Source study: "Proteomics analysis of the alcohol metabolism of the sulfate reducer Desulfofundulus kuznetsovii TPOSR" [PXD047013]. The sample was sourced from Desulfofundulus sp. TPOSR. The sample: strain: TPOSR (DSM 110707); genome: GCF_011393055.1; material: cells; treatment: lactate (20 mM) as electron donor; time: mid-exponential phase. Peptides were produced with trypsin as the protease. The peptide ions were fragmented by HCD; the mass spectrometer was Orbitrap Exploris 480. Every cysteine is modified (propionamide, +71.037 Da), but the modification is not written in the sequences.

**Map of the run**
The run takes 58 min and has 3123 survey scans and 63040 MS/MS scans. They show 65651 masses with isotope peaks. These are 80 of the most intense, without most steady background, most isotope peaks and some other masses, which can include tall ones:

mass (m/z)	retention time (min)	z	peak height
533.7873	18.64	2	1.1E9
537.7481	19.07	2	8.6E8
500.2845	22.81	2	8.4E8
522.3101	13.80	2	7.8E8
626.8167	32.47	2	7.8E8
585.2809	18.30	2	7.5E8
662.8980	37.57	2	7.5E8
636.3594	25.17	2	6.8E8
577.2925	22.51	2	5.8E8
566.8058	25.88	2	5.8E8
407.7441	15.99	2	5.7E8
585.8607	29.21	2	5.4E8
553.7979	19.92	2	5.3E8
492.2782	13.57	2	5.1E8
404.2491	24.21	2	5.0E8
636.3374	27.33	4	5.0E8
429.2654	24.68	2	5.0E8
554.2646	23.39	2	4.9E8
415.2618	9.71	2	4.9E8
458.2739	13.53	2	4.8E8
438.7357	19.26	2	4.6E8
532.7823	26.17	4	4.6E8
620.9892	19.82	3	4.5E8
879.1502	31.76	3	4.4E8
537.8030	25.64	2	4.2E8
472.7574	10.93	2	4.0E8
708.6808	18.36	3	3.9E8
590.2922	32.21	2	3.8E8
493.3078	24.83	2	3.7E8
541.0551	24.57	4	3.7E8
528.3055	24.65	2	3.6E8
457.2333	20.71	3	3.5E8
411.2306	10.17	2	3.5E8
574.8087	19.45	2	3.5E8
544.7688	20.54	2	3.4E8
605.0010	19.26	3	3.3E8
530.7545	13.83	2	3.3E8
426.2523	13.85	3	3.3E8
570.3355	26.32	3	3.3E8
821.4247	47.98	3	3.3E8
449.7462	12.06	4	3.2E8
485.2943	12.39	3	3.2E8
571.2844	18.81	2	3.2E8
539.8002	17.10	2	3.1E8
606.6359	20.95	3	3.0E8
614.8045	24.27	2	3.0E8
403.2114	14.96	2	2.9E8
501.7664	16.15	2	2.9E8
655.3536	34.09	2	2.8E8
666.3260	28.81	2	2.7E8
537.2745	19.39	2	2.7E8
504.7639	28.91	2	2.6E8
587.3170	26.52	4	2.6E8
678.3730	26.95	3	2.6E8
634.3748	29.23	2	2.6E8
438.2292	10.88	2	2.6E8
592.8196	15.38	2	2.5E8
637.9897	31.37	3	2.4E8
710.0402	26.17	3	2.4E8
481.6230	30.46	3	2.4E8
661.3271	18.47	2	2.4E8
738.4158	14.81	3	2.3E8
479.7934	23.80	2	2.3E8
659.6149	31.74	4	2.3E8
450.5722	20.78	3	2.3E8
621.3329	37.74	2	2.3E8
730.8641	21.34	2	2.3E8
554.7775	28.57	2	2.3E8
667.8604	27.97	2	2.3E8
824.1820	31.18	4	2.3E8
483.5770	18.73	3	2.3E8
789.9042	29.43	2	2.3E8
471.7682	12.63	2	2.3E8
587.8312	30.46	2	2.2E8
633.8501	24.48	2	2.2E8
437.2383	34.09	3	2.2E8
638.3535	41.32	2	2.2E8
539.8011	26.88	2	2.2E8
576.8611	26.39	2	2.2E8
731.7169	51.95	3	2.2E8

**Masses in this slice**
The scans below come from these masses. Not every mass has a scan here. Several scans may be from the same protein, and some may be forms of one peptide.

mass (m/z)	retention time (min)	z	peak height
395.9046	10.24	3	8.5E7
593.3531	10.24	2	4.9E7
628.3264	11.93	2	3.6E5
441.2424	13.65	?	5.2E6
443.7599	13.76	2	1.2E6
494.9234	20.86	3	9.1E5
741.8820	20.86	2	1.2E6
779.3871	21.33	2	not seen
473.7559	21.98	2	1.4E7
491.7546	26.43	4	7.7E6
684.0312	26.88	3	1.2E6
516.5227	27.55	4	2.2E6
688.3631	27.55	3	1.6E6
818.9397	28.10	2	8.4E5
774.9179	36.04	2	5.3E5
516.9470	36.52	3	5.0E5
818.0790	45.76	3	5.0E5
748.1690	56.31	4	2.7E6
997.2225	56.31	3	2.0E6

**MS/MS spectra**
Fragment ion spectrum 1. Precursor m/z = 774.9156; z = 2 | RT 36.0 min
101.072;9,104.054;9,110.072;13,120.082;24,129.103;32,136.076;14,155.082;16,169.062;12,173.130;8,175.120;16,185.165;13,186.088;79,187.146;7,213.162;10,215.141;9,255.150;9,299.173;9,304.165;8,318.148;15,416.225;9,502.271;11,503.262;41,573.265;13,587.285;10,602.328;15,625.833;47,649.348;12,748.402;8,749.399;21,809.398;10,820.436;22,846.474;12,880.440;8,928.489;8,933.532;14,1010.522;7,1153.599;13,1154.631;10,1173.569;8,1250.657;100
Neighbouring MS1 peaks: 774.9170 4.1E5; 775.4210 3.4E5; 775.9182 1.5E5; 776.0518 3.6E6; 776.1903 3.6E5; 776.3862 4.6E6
ID: GQIPGYLAFVSGPSR
Conf.: 99%
Protein: L-lactate dehydrogenase complex protein LldG (SAMN02745219_00335, A0A1M6B7G7, Desulfofundulus thermosubterraneus)
Peak identities:
m/z 101.07: imm(Q)
m/z 120.08: imm(F)
m/z 136.08: imm(Y)
m/z 155.08: int(PG)
m/z 169.06: b2-NH3
m/z 175.12: y1
m/z 186.09: b2
m/z 299.17: b3
m/z 318.15: int(PGY)
m/z 416.23: y4
m/z 502.27: int(PGYLA)
m/z 503.26: y5
m/z 602.33: y6
m/z 625.83: y12²⁺
m/z 749.40: y7
m/z 820.44: y8
m/z 1153.60: y11
m/z 1250.66: y12

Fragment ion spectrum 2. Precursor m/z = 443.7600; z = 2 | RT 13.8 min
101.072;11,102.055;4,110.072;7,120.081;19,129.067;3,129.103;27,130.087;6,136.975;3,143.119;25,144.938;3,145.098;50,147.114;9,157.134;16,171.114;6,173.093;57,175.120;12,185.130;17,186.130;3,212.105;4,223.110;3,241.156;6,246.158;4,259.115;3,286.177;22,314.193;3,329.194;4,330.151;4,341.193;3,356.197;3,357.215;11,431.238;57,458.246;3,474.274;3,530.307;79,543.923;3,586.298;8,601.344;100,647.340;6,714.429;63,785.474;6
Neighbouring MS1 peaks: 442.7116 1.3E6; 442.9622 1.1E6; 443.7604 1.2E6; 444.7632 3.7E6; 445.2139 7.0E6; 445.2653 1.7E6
ID: TALAVGQAR
Conf.: 99%
Protein: Crossover junction endodeoxyribonuclease RuvC (ruvC, A0A6N7IUD7, Desulfofundulus thermobenzoicus)
Peak identities:
m/z 101.07: imm(Q)
m/z 143.12: int(AV-CO)
m/z 145.10: a2
m/z 157.13: int(AL-CO)
m/z 171.11: int(AV)
m/z 173.09: b2
m/z 175.12: y1
m/z 185.13: int(AL)
m/z 246.16: y2
m/z 286.18: b3
m/z 356.20: int(AVGQ)
m/z 357.22: b4
m/z 431.24: y4
m/z 530.31: y5
m/z 601.34: y6
m/z 714.43: y7
m/z 785.47: y8

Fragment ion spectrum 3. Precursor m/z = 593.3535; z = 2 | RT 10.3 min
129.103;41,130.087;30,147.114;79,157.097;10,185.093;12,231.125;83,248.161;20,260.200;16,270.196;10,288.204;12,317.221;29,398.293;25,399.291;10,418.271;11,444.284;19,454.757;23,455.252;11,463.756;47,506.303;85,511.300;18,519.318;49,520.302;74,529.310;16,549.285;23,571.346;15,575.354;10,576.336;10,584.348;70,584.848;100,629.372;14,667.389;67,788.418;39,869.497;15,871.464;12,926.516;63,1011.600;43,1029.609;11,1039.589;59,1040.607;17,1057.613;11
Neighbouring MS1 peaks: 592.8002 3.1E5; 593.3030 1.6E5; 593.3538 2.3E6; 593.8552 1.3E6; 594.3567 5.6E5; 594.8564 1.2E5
ID: RLKPGDTTGIK
Conf.: 99%
Protein: DRTGG domain-containing protein (SAMN02745219_01242, A0A1M6EMC6, Desulfofundulus thermosubterraneus)
Peak identities:
m/z 129.10: y1-H2O
m/z 130.09: y1-NH3
m/z 147.11: y1
m/z 260.20: y2
m/z 270.20: b2
m/z 317.22: y3
m/z 398.29: b3
m/z 418.27: y4
m/z 454.76: b9-H2O²⁺
m/z 455.25: b9-NH3²⁺
m/z 463.76: b9²⁺
m/z 506.30: y10-H2O²⁺
m/z 511.30: b10-H2O²⁺
m/z 519.32: y5
m/z 520.30: b10²⁺
m/z 584.35: precursor-H2O²⁺
m/z 584.85: precursor-NH3²⁺
m/z 667.39: b6
m/z 788.42: y8
m/z 869.50: b8
m/z 926.52: b9
m/z 1011.60: y10-H2O
m/z 1029.61: y10
m/z 1039.59: b10

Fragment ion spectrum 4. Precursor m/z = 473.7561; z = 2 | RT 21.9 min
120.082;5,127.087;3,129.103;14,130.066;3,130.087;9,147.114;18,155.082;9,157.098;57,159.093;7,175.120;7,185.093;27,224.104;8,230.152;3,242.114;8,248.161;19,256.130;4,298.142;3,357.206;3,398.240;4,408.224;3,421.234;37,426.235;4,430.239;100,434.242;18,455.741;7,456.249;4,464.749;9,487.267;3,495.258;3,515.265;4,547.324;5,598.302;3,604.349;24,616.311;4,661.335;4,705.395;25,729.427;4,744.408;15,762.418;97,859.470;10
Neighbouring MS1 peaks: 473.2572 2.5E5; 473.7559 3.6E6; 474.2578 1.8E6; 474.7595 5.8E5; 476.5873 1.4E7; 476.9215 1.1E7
ID: SPGTGLWTK
Conf.: 99%
Protein: protein acetyllysine N-acetyltransferase (GFC01_01495, A0A6N7ILX5, Desulfofundulus thermobenzoicus)
Peak identities:
m/z 127.09: int(PG-CO)
m/z 129.10: y1-H2O
m/z 130.09: y1-NH3
m/z 147.11: y1
m/z 155.08: int(PG)
m/z 157.10: a2
m/z 159.09: imm(W)
m/z 185.09: b2
m/z 224.10: b3-H2O
m/z 230.15: y2-H2O
m/z 242.11: b3
m/z 248.16: y2
m/z 256.13: int(PGT)
m/z 421.23: y8-H2O²⁺
m/z 426.24: int(PGTGL)
m/z 430.24: y8²⁺
m/z 434.24: y3
m/z 464.75: precursor-H2O²⁺
m/z 495.26: b6-H2O
m/z 547.32: y4
m/z 604.35: y5
m/z 705.40: y6
m/z 744.41: y7-H2O
m/z 762.42: y7
m/z 859.47: y8

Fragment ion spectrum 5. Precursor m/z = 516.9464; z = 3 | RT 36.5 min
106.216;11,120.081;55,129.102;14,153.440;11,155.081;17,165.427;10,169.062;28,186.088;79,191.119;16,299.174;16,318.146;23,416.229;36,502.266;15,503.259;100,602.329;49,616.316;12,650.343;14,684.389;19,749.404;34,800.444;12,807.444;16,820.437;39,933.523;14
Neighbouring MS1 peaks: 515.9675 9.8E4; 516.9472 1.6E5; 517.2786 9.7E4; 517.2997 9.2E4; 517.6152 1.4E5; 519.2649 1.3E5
Same neutral mass as scan 1, in a different charge state and at about the same time. Recurring here: scan 1's b2, b3, y4, y5, y6, y7 and y8.
ID: GQIPGYLAFVSGPSR
Conf.: 99%
Protein: L-lactate dehydrogenase complex protein LldG (SAMN02745219_00335, A0A1M6B7G7, Desulfofundulus thermosubterraneus)
Peak identities:
m/z 120.08: imm(F)
m/z 155.08: int(PG)
m/z 169.06: b2-NH3
m/z 186.09: b2
m/z 299.17: b3
m/z 318.15: int(PGY)
m/z 416.23: y4
m/z 502.27: int(PGYLA)
m/z 503.26: y5
m/z 602.33: y6
m/z 616.32: b6
m/z 749.40: y7
m/z 800.44: b8
m/z 820.44: y8
m/z 933.52: y9

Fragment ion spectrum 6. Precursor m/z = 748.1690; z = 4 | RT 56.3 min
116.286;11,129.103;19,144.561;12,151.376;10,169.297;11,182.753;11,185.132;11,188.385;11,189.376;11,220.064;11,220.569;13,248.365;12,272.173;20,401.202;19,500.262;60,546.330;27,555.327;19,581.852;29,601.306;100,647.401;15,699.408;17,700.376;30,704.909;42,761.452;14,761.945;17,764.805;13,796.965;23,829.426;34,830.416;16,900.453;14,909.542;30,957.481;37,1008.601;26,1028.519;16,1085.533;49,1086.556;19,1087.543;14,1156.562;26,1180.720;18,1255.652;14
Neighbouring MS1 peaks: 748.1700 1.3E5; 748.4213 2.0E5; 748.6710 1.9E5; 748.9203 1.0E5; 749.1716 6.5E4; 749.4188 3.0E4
ID: KVALAESPLVTALDLAAAVAGAGAEVTGGNPR
Conf.: 99%
Protein: L-lactate dehydrogenase complex protein LldG (SAMN02745219_00335, A0A1M6B7G7, Desulfofundulus thermosubterraneus)
Peak identities:
m/z 272.17: y2
m/z 401.20: int(LAES)
m/z 500.26: y5
m/z 546.33: b11-H2O²⁺
m/z 555.33: b11²⁺
m/z 581.85: b12-H2O²⁺
m/z 601.31: y6
m/z 647.40: b13²⁺
m/z 699.41: b7
m/z 700.38: y7
m/z 704.91: b14²⁺
m/z 761.45: b15²⁺
m/z 796.97: b16²⁺
m/z 829.43: y8
m/z 900.45: y9
m/z 909.54: b9
m/z 957.48: y10
m/z 1008.60: b10
m/z 1028.52: y11
m/z 1085.53: y12
m/z 1156.56: y13
m/z 1255.65: y14

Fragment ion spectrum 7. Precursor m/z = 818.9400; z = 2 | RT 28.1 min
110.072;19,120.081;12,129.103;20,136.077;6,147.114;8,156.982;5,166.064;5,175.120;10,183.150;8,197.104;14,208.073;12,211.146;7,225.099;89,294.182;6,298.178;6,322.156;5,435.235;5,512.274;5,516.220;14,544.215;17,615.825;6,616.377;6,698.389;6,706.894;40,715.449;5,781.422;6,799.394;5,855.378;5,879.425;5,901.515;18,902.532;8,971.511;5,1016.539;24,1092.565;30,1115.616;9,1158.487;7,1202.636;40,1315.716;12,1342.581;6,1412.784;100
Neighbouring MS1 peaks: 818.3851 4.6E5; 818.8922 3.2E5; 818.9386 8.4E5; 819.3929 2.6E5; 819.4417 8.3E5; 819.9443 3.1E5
ID: SHPLSVDGEVLQSIR
Conf.: 99%
Protein: UPF0042 nucleotide-binding protein (SAMN02745219_00585, A0A1M6C3S6, Desulfofundulus thermosubterraneus)
Peak identities:
m/z 110.07: imm(H)
m/z 175.12: y1
m/z 183.15: int(PL-CO)
m/z 197.10: a2
m/z 211.15: int(PL)
m/z 225.10: b2
m/z 298.18: int(PLS)
m/z 322.16: b3
m/z 435.24: b4
m/z 512.27: int(PLSVD)
m/z 616.38: y5
m/z 698.39: y13-NH3²⁺
m/z 706.89: y13²⁺
m/z 715.45: y6
m/z 901.52: y8
m/z 1016.54: y9
m/z 1115.62: y10
m/z 1202.64: y11
m/z 1315.72: y12
m/z 1412.78: y13

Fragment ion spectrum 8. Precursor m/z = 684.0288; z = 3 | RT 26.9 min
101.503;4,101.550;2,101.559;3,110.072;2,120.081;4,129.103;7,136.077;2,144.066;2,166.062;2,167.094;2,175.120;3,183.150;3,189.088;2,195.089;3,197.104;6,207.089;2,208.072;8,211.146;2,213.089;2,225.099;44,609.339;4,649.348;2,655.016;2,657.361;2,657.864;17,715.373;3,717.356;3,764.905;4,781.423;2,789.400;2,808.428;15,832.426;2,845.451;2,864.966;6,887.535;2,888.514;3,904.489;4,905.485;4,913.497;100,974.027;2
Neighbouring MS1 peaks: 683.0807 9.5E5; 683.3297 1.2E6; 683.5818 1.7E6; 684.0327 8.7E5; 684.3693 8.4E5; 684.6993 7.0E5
Against scan 7, the neutral mass is about 413.20 Da heavier. The peaks in common include that scan's b2 and y1. Shifted by that mass, divided by the ion's charge: scan 7's y13²⁺ to 913.50 (y16²⁺ here).
ID: SHPLSVDGEVLQSIRQER
Conf.: 90%
Protein: UPF0042 nucleotide-binding protein (SAMN02745219_00585, A0A1M6C3S6, Desulfofundulus thermosubterraneus)
Peak identities:
m/z 110.07: imm(H)
m/z 175.12: y1
m/z 183.15: int(PL-CO)
m/z 197.10: a2
m/z 207.09: b2-H2O
m/z 211.15: int(PL)
m/z 225.10: b2
m/z 649.35: y11-NH3²⁺
m/z 655.02: y17³⁺
m/z 657.86: y11²⁺
m/z 715.37: y12²⁺
m/z 764.91: y13²⁺
m/z 808.43: y14²⁺
m/z 864.97: y15²⁺
m/z 904.49: y16-H2O²⁺
m/z 913.50: y16²⁺

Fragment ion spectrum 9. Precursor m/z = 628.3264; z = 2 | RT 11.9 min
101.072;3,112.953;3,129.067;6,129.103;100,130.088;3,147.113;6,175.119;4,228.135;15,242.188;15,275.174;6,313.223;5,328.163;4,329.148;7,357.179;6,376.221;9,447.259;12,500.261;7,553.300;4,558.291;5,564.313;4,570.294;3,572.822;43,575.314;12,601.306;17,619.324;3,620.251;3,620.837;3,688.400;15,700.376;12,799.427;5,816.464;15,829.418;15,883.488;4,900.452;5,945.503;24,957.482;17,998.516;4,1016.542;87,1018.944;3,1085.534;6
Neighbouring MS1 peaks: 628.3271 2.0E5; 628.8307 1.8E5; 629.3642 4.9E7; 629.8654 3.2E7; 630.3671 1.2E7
Against scan 6, this peptide measures about 1734.01 Da lighter. Recurring here: that scan's y5, y6, y7, y8, y9, y10 and y12.
ID: VAGAGAEVTGGNPR
Conf.: 99%
Protein: L-lactate dehydrogenase complex protein LldG (SAMN02745219_00335, A0A1M6B7G7, Desulfofundulus thermosubterraneus)
Peak identities:
m/z 175.12: y1
m/z 228.14: b3
m/z 500.26: y5
m/z 601.31: y6
m/z 619.32: precursor-H2O²⁺
m/z 700.38: y7
m/z 829.42: y8
m/z 900.45: y9
m/z 957.48: y10
m/z 1085.53: y12

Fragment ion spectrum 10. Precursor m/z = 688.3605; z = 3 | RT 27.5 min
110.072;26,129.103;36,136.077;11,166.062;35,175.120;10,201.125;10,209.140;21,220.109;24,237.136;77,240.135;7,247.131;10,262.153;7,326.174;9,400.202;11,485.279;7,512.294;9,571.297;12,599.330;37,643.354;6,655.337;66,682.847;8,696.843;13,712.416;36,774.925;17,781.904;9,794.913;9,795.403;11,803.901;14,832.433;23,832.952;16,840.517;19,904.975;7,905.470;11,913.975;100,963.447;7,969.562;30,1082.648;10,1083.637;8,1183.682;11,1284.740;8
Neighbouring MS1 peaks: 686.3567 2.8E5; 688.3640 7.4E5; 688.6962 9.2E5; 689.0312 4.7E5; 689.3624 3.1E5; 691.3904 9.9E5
ID: VHYDTYTTIEKISHLSR
Conf.: 99%
Protein: DRTGG domain-containing protein (SAMN02745219_01242, A0A1M6EMC6, Desulfofundulus thermosubterraneus)
Peak identities:
m/z 110.07: imm(H)
m/z 136.08: imm(Y)
m/z 175.12: y1
m/z 201.13: int(IS)
m/z 209.14: a2
m/z 237.14: b2
m/z 262.15: y2
m/z 400.20: b3
m/z 485.28: y8²⁺
m/z 512.29: y4
m/z 599.33: y5
m/z 655.34: y16³⁺
m/z 712.42: y6
m/z 774.93: y13²⁺
m/z 832.43: y14²⁺
m/z 840.52: y7
m/z 904.98: y15-H2O²⁺
m/z 905.47: y15-NH3²⁺
m/z 913.98: y15²⁺
m/z 963.45: b8-H2O
m/z 969.56: y8
m/z 1082.65: y9
m/z 1183.68: y10
m/z 1284.74: y11

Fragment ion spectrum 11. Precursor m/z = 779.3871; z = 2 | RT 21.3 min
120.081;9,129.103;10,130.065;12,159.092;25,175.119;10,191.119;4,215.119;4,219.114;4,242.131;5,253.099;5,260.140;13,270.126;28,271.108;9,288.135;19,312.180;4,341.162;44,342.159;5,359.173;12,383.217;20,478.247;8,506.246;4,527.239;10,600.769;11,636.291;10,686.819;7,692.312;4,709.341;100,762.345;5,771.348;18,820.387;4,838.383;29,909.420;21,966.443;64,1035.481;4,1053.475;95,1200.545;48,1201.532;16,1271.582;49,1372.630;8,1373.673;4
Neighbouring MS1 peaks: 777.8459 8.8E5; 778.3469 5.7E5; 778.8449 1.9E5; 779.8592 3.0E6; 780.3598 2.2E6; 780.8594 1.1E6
ID: WTAFTGALPNDAHR picked at isotope +1
Conf.: 99%
Protein: protein acetyllysine N-acetyltransferase (GFC01_01495, A0A6N7ILX5, Desulfofundulus thermobenzoicus)
Peak identities:
m/z 120.08: imm(F)
m/z 159.09: imm(W)
m/z 175.12: y1
m/z 260.14: a2
m/z 270.13: b2-H2O
m/z 288.14: b2
m/z 312.18: y2
m/z 341.16: b3-H2O
m/z 359.17: b3
m/z 383.22: y3
m/z 478.25: a4
m/z 506.25: b4
m/z 692.31: y6-NH3
m/z 709.34: y6

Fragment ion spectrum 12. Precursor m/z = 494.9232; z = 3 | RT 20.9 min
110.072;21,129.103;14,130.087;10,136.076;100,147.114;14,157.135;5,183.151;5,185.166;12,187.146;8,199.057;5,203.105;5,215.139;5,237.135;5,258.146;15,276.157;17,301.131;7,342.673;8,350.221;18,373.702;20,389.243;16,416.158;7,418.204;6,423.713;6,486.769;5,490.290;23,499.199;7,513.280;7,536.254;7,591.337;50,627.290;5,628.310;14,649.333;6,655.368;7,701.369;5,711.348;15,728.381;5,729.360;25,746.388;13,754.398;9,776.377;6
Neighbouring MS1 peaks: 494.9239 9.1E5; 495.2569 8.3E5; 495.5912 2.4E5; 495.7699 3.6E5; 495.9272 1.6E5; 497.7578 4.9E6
ID: LVHYDTYTTIEK
Conf.: 99%
Protein: DRTGG domain-containing protein (SAMN02745219_01242, A0A1M6EMC6, Desulfofundulus thermosubterraneus)
Peak identities:
m/z 110.07: imm(H)
m/z 129.10: y1-H2O
m/z 130.09: y1-NH3
m/z 136.08: imm(Y)
m/z 147.11: y1
m/z 185.17: a2
m/z 187.15: int(TI-CO)
m/z 203.11: int(TT)
m/z 215.14: int(TI)
m/z 237.14: y4-NH3²⁺
m/z 258.15: y2-H2O
m/z 276.16: y2
m/z 301.13: int(HY)
m/z 350.22: b3
m/z 389.24: y3
m/z 416.16: int(HYD)
m/z 490.29: y4
m/z 513.28: b4
m/z 591.34: y5
m/z 627.29: y10-NH3²⁺
m/z 628.31: b5
m/z 701.37: a6
m/z 711.35: b6-H2O
m/z 729.36: b6
m/z 754.40: y6

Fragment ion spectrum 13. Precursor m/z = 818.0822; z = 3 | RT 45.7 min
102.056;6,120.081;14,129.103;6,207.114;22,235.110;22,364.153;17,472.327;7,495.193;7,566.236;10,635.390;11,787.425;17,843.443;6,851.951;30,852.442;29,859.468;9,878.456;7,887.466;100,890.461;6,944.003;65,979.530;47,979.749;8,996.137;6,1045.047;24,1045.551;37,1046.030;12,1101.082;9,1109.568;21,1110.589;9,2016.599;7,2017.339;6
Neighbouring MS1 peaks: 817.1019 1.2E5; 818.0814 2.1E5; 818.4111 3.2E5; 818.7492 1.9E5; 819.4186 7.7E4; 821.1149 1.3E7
ID: SFEMAIAETGTLVQDATEINRR
Conf.: 90%
Protein: L-lactate dehydrogenase complex protein LldG (SAMN02745219_00335, A0A1M6B7G7, Desulfofundulus thermosubterraneus)
Peak identities:
m/z 102.06: imm(E)
m/z 120.08: imm(F)
m/z 207.11: a2
m/z 235.11: b2
m/z 364.15: b3
m/z 495.19: b4
m/z 566.24: b5
m/z 787.43: y14²⁺
m/z 843.44: y15-NH3²⁺
m/z 851.95: y15²⁺
m/z 859.47: y7
m/z 878.46: y16-H2O²⁺
m/z 887.47: y16²⁺
m/z 944.00: y17²⁺
m/z 979.53: y18²⁺
m/z 1045.05: y19²⁺
m/z 1045.55: y19²⁺+i
m/z 1109.57: y20²⁺

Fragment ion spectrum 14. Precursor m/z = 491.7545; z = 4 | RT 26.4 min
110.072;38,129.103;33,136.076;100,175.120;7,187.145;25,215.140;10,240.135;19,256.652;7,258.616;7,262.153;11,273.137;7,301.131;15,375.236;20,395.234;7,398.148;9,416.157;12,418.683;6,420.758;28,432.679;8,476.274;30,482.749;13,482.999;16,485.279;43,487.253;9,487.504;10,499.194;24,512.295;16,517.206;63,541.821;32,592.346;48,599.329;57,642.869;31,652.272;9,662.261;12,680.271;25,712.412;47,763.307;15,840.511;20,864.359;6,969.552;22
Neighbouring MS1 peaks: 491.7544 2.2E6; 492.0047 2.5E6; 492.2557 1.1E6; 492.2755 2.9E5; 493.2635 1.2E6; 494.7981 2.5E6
Against scan 10, this peptide measures about 99.07 Da lighter. Shared peaks include scan 10's y1, y2, y4, y5, y6, y7, y8 and y8²⁺. Moved by the same mass: that scan's b3 to 301.13 (b2 here).
ID: HYDTYTTIEKISHLSR
Conf.: 99%
Protein: DRTGG domain-containing protein (SAMN02745219_01242, A0A1M6EMC6, Desulfofundulus thermosubterraneus)
Peak identities:
m/z 110.07: imm(H)
m/z 136.08: imm(Y)
m/z 175.12: y1
m/z 187.15: int(TI-CO)
m/z 215.14: int(TI)
m/z 256.65: y4²⁺
m/z 262.15: y2
m/z 273.14: a2
m/z 301.13: b2
m/z 375.24: y3
m/z 395.23: y10³⁺
m/z 398.15: b3-H2O
m/z 416.16: b3
m/z 420.76: y7²⁺
m/z 432.68: b7-H2O²⁺
m/z 476.27: y8-H2O²⁺
m/z 485.28: y8²⁺
m/z 487.25: precursor-H2O⁴⁺
m/z 487.50: precursor-H2O⁴⁺+i
m/z 499.19: b4-H2O
m/z 512.30: y4
m/z 517.21: b4
m/z 541.82: y9²⁺
m/z 592.35: y10²⁺
m/z 599.33: y5
m/z 642.87: y11²⁺
m/z 652.27: a5
m/z 662.26: b5-H2O
m/z 680.27: b5
m/z 712.41: y6
m/z 763.31: b6-H2O
m/z 840.51: y7
m/z 864.36: b7-H2O
m/z 969.55: y8

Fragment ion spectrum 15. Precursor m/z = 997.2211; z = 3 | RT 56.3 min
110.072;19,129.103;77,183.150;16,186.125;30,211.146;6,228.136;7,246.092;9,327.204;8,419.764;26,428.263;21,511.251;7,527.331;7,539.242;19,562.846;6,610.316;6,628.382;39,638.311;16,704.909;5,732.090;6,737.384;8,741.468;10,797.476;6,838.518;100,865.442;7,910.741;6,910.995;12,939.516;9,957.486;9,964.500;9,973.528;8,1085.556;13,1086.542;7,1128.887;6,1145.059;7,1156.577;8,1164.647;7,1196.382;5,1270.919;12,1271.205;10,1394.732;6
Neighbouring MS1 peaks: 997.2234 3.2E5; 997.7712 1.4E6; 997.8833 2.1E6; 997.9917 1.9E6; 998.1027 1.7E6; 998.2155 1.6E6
The same neutral mass as scan 6, in a different charge state and at about the same time. Recurring here: that scan's b14²⁺, y10 and y13.
ID: KVALAESPLVTALDLAAAVAGAGAEVTGGNPR
Conf.: 60%
Protein: L-lactate dehydrogenase complex protein LldG (SAMN02745219_00335, A0A1M6B7G7, Desulfofundulus thermosubterraneus), if the peptide is right
Peak identities:
m/z 211.15: b2-NH3
m/z 704.91: b14²⁺
m/z 957.49: y10
m/z 1156.58: y13

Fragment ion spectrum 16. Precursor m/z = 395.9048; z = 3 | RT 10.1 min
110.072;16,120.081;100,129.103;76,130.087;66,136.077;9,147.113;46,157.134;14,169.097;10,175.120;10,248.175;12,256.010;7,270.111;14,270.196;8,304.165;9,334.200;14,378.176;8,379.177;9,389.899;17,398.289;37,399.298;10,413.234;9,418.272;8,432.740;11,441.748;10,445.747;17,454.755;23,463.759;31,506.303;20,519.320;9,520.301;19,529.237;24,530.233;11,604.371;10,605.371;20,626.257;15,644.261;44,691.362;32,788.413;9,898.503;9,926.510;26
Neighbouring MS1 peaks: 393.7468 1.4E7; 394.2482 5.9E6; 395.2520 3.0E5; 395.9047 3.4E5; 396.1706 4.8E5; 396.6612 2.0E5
The same neutral mass as scan 3, in a different charge state and at about the same time. Recurring here: scan 3's b3, b9, b9²⁺, b10²⁺, y1, y4, y5 and y8.
ID: RLKPGDTTGIK
Conf.: 99%
Protein: DRTGG domain-containing protein (SAMN02745219_01242, A0A1M6EMC6, Desulfofundulus thermosubterraneus)
Peak identities:
m/z 129.10: y1-H2O
m/z 130.09: y1-NH3
m/z 147.11: y1
m/z 248.18: b4²⁺
m/z 270.11: int(PGD)
m/z 270.20: b2
m/z 334.20: b6²⁺
m/z 389.90: precursor-H2O³⁺
m/z 398.29: b3
m/z 418.27: y4
m/z 454.76: b9-H2O²⁺
m/z 463.76: b9²⁺
m/z 506.30: y10-H2O²⁺
m/z 519.32: y5
m/z 520.30: b10²⁺
m/z 691.36: y7
m/z 788.41: y8
m/z 898.50: y9-H2O
m/z 926.51: b9

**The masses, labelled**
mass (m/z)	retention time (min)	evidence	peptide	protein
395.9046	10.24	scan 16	RLKPGDTTGIK	DRTGG domain-containing protein (A0A1M6EMC6)
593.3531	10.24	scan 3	RLKPGDTTGIK	DRTGG domain-containing protein (A0A1M6EMC6)
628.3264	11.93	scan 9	VAGAGAEVTGGNPR	L-lactate dehydrogenase complex protein LldG (A0A1M6B7G7)
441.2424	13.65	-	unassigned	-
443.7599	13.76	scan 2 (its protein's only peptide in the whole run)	TALAVGQAR	ruvC (rests on one peptide)
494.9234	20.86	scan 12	LVHYDTYTTIEK	DRTGG domain-containing protein (A0A1M6EMC6)
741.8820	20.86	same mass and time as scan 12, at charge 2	LVHYDTYTTIEK	DRTGG domain-containing protein (A0A1M6EMC6)
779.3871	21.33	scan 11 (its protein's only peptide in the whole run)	WTAFTGALPNDAHR picked at isotope +1	protein acetyllysine N-acetyltransferase (A0A6N7ILX5) (rests on one peptide)
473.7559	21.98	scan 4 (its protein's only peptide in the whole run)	SPGTGLWTK	protein acetyllysine N-acetyltransferase (A0A6N7ILX5) (rests on one peptide)
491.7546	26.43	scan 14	HYDTYTTIEKISHLSR	DRTGG domain-containing protein (A0A1M6EMC6)
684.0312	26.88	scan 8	SHPLSVDGEVLQSIRQER	UPF0042 nucleotide-binding protein (A0A1M6C3S6)
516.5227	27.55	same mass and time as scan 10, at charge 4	VHYDTYTTIEKISHLSR	DRTGG domain-containing protein (A0A1M6EMC6)
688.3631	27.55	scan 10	VHYDTYTTIEKISHLSR	DRTGG domain-containing protein (A0A1M6EMC6)
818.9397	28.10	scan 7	SHPLSVDGEVLQSIR	UPF0042 nucleotide-binding protein (A0A1M6C3S6)
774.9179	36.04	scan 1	GQIPGYLAFVSGPSR	L-lactate dehydrogenase complex protein LldG (A0A1M6B7G7)
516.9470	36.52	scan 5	GQIPGYLAFVSGPSR	L-lactate dehydrogenase complex protein LldG (A0A1M6B7G7)
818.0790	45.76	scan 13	SFEMAIAETGTLVQDATEINRR	L-lactate dehydrogenase complex protein LldG (A0A1M6B7G7)
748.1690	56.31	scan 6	KVALAESPLVTALDLAAAVAGAGAEVTGGNPR	L-lactate dehydrogenase complex protein LldG (A0A1M6B7G7)
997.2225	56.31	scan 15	KVALAESPLVTALDLAAAVAGAGAEVTGGNPR (uncertain)	L-lactate dehydrogenase complex protein LldG (A0A1M6B7G7), if the peptide is right

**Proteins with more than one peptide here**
- Scans 1, 5, 6, 9 and 13: 4 peptides of L-lactate dehydrogenase complex protein LldG (SAMN02745219_00335, A0A1M6B7G7, Desulfofundulus thermosubterraneus). These scans cover residues 57-88, 100-121 and 154-168 of its 199 residues. Scan 15 may belong here too.
- Scans 3, 10, 12, 14 and 16: 4 peptides of DRTGG domain-containing protein (SAMN02745219_01242, A0A1M6EMC6, Desulfofundulus thermosubterraneus). These scans cover residues 301-329 of its 349 residues.
- Scans 4 and 11: 2 peptides of protein acetyllysine N-acetyltransferase (GFC01_01495, A0A6N7ILX5, Desulfofundulus thermobenzoicus). These scans cover residues 39-47 and 74-87 of its 255 residues.
- Scans 7 and 8: 2 peptides of UPF0042 nucleotide-binding protein (SAMN02745219_00585, A0A1M6C3S6, Desulfofundulus thermosubterraneus). These scans cover residues 105-122 of its 283 residues.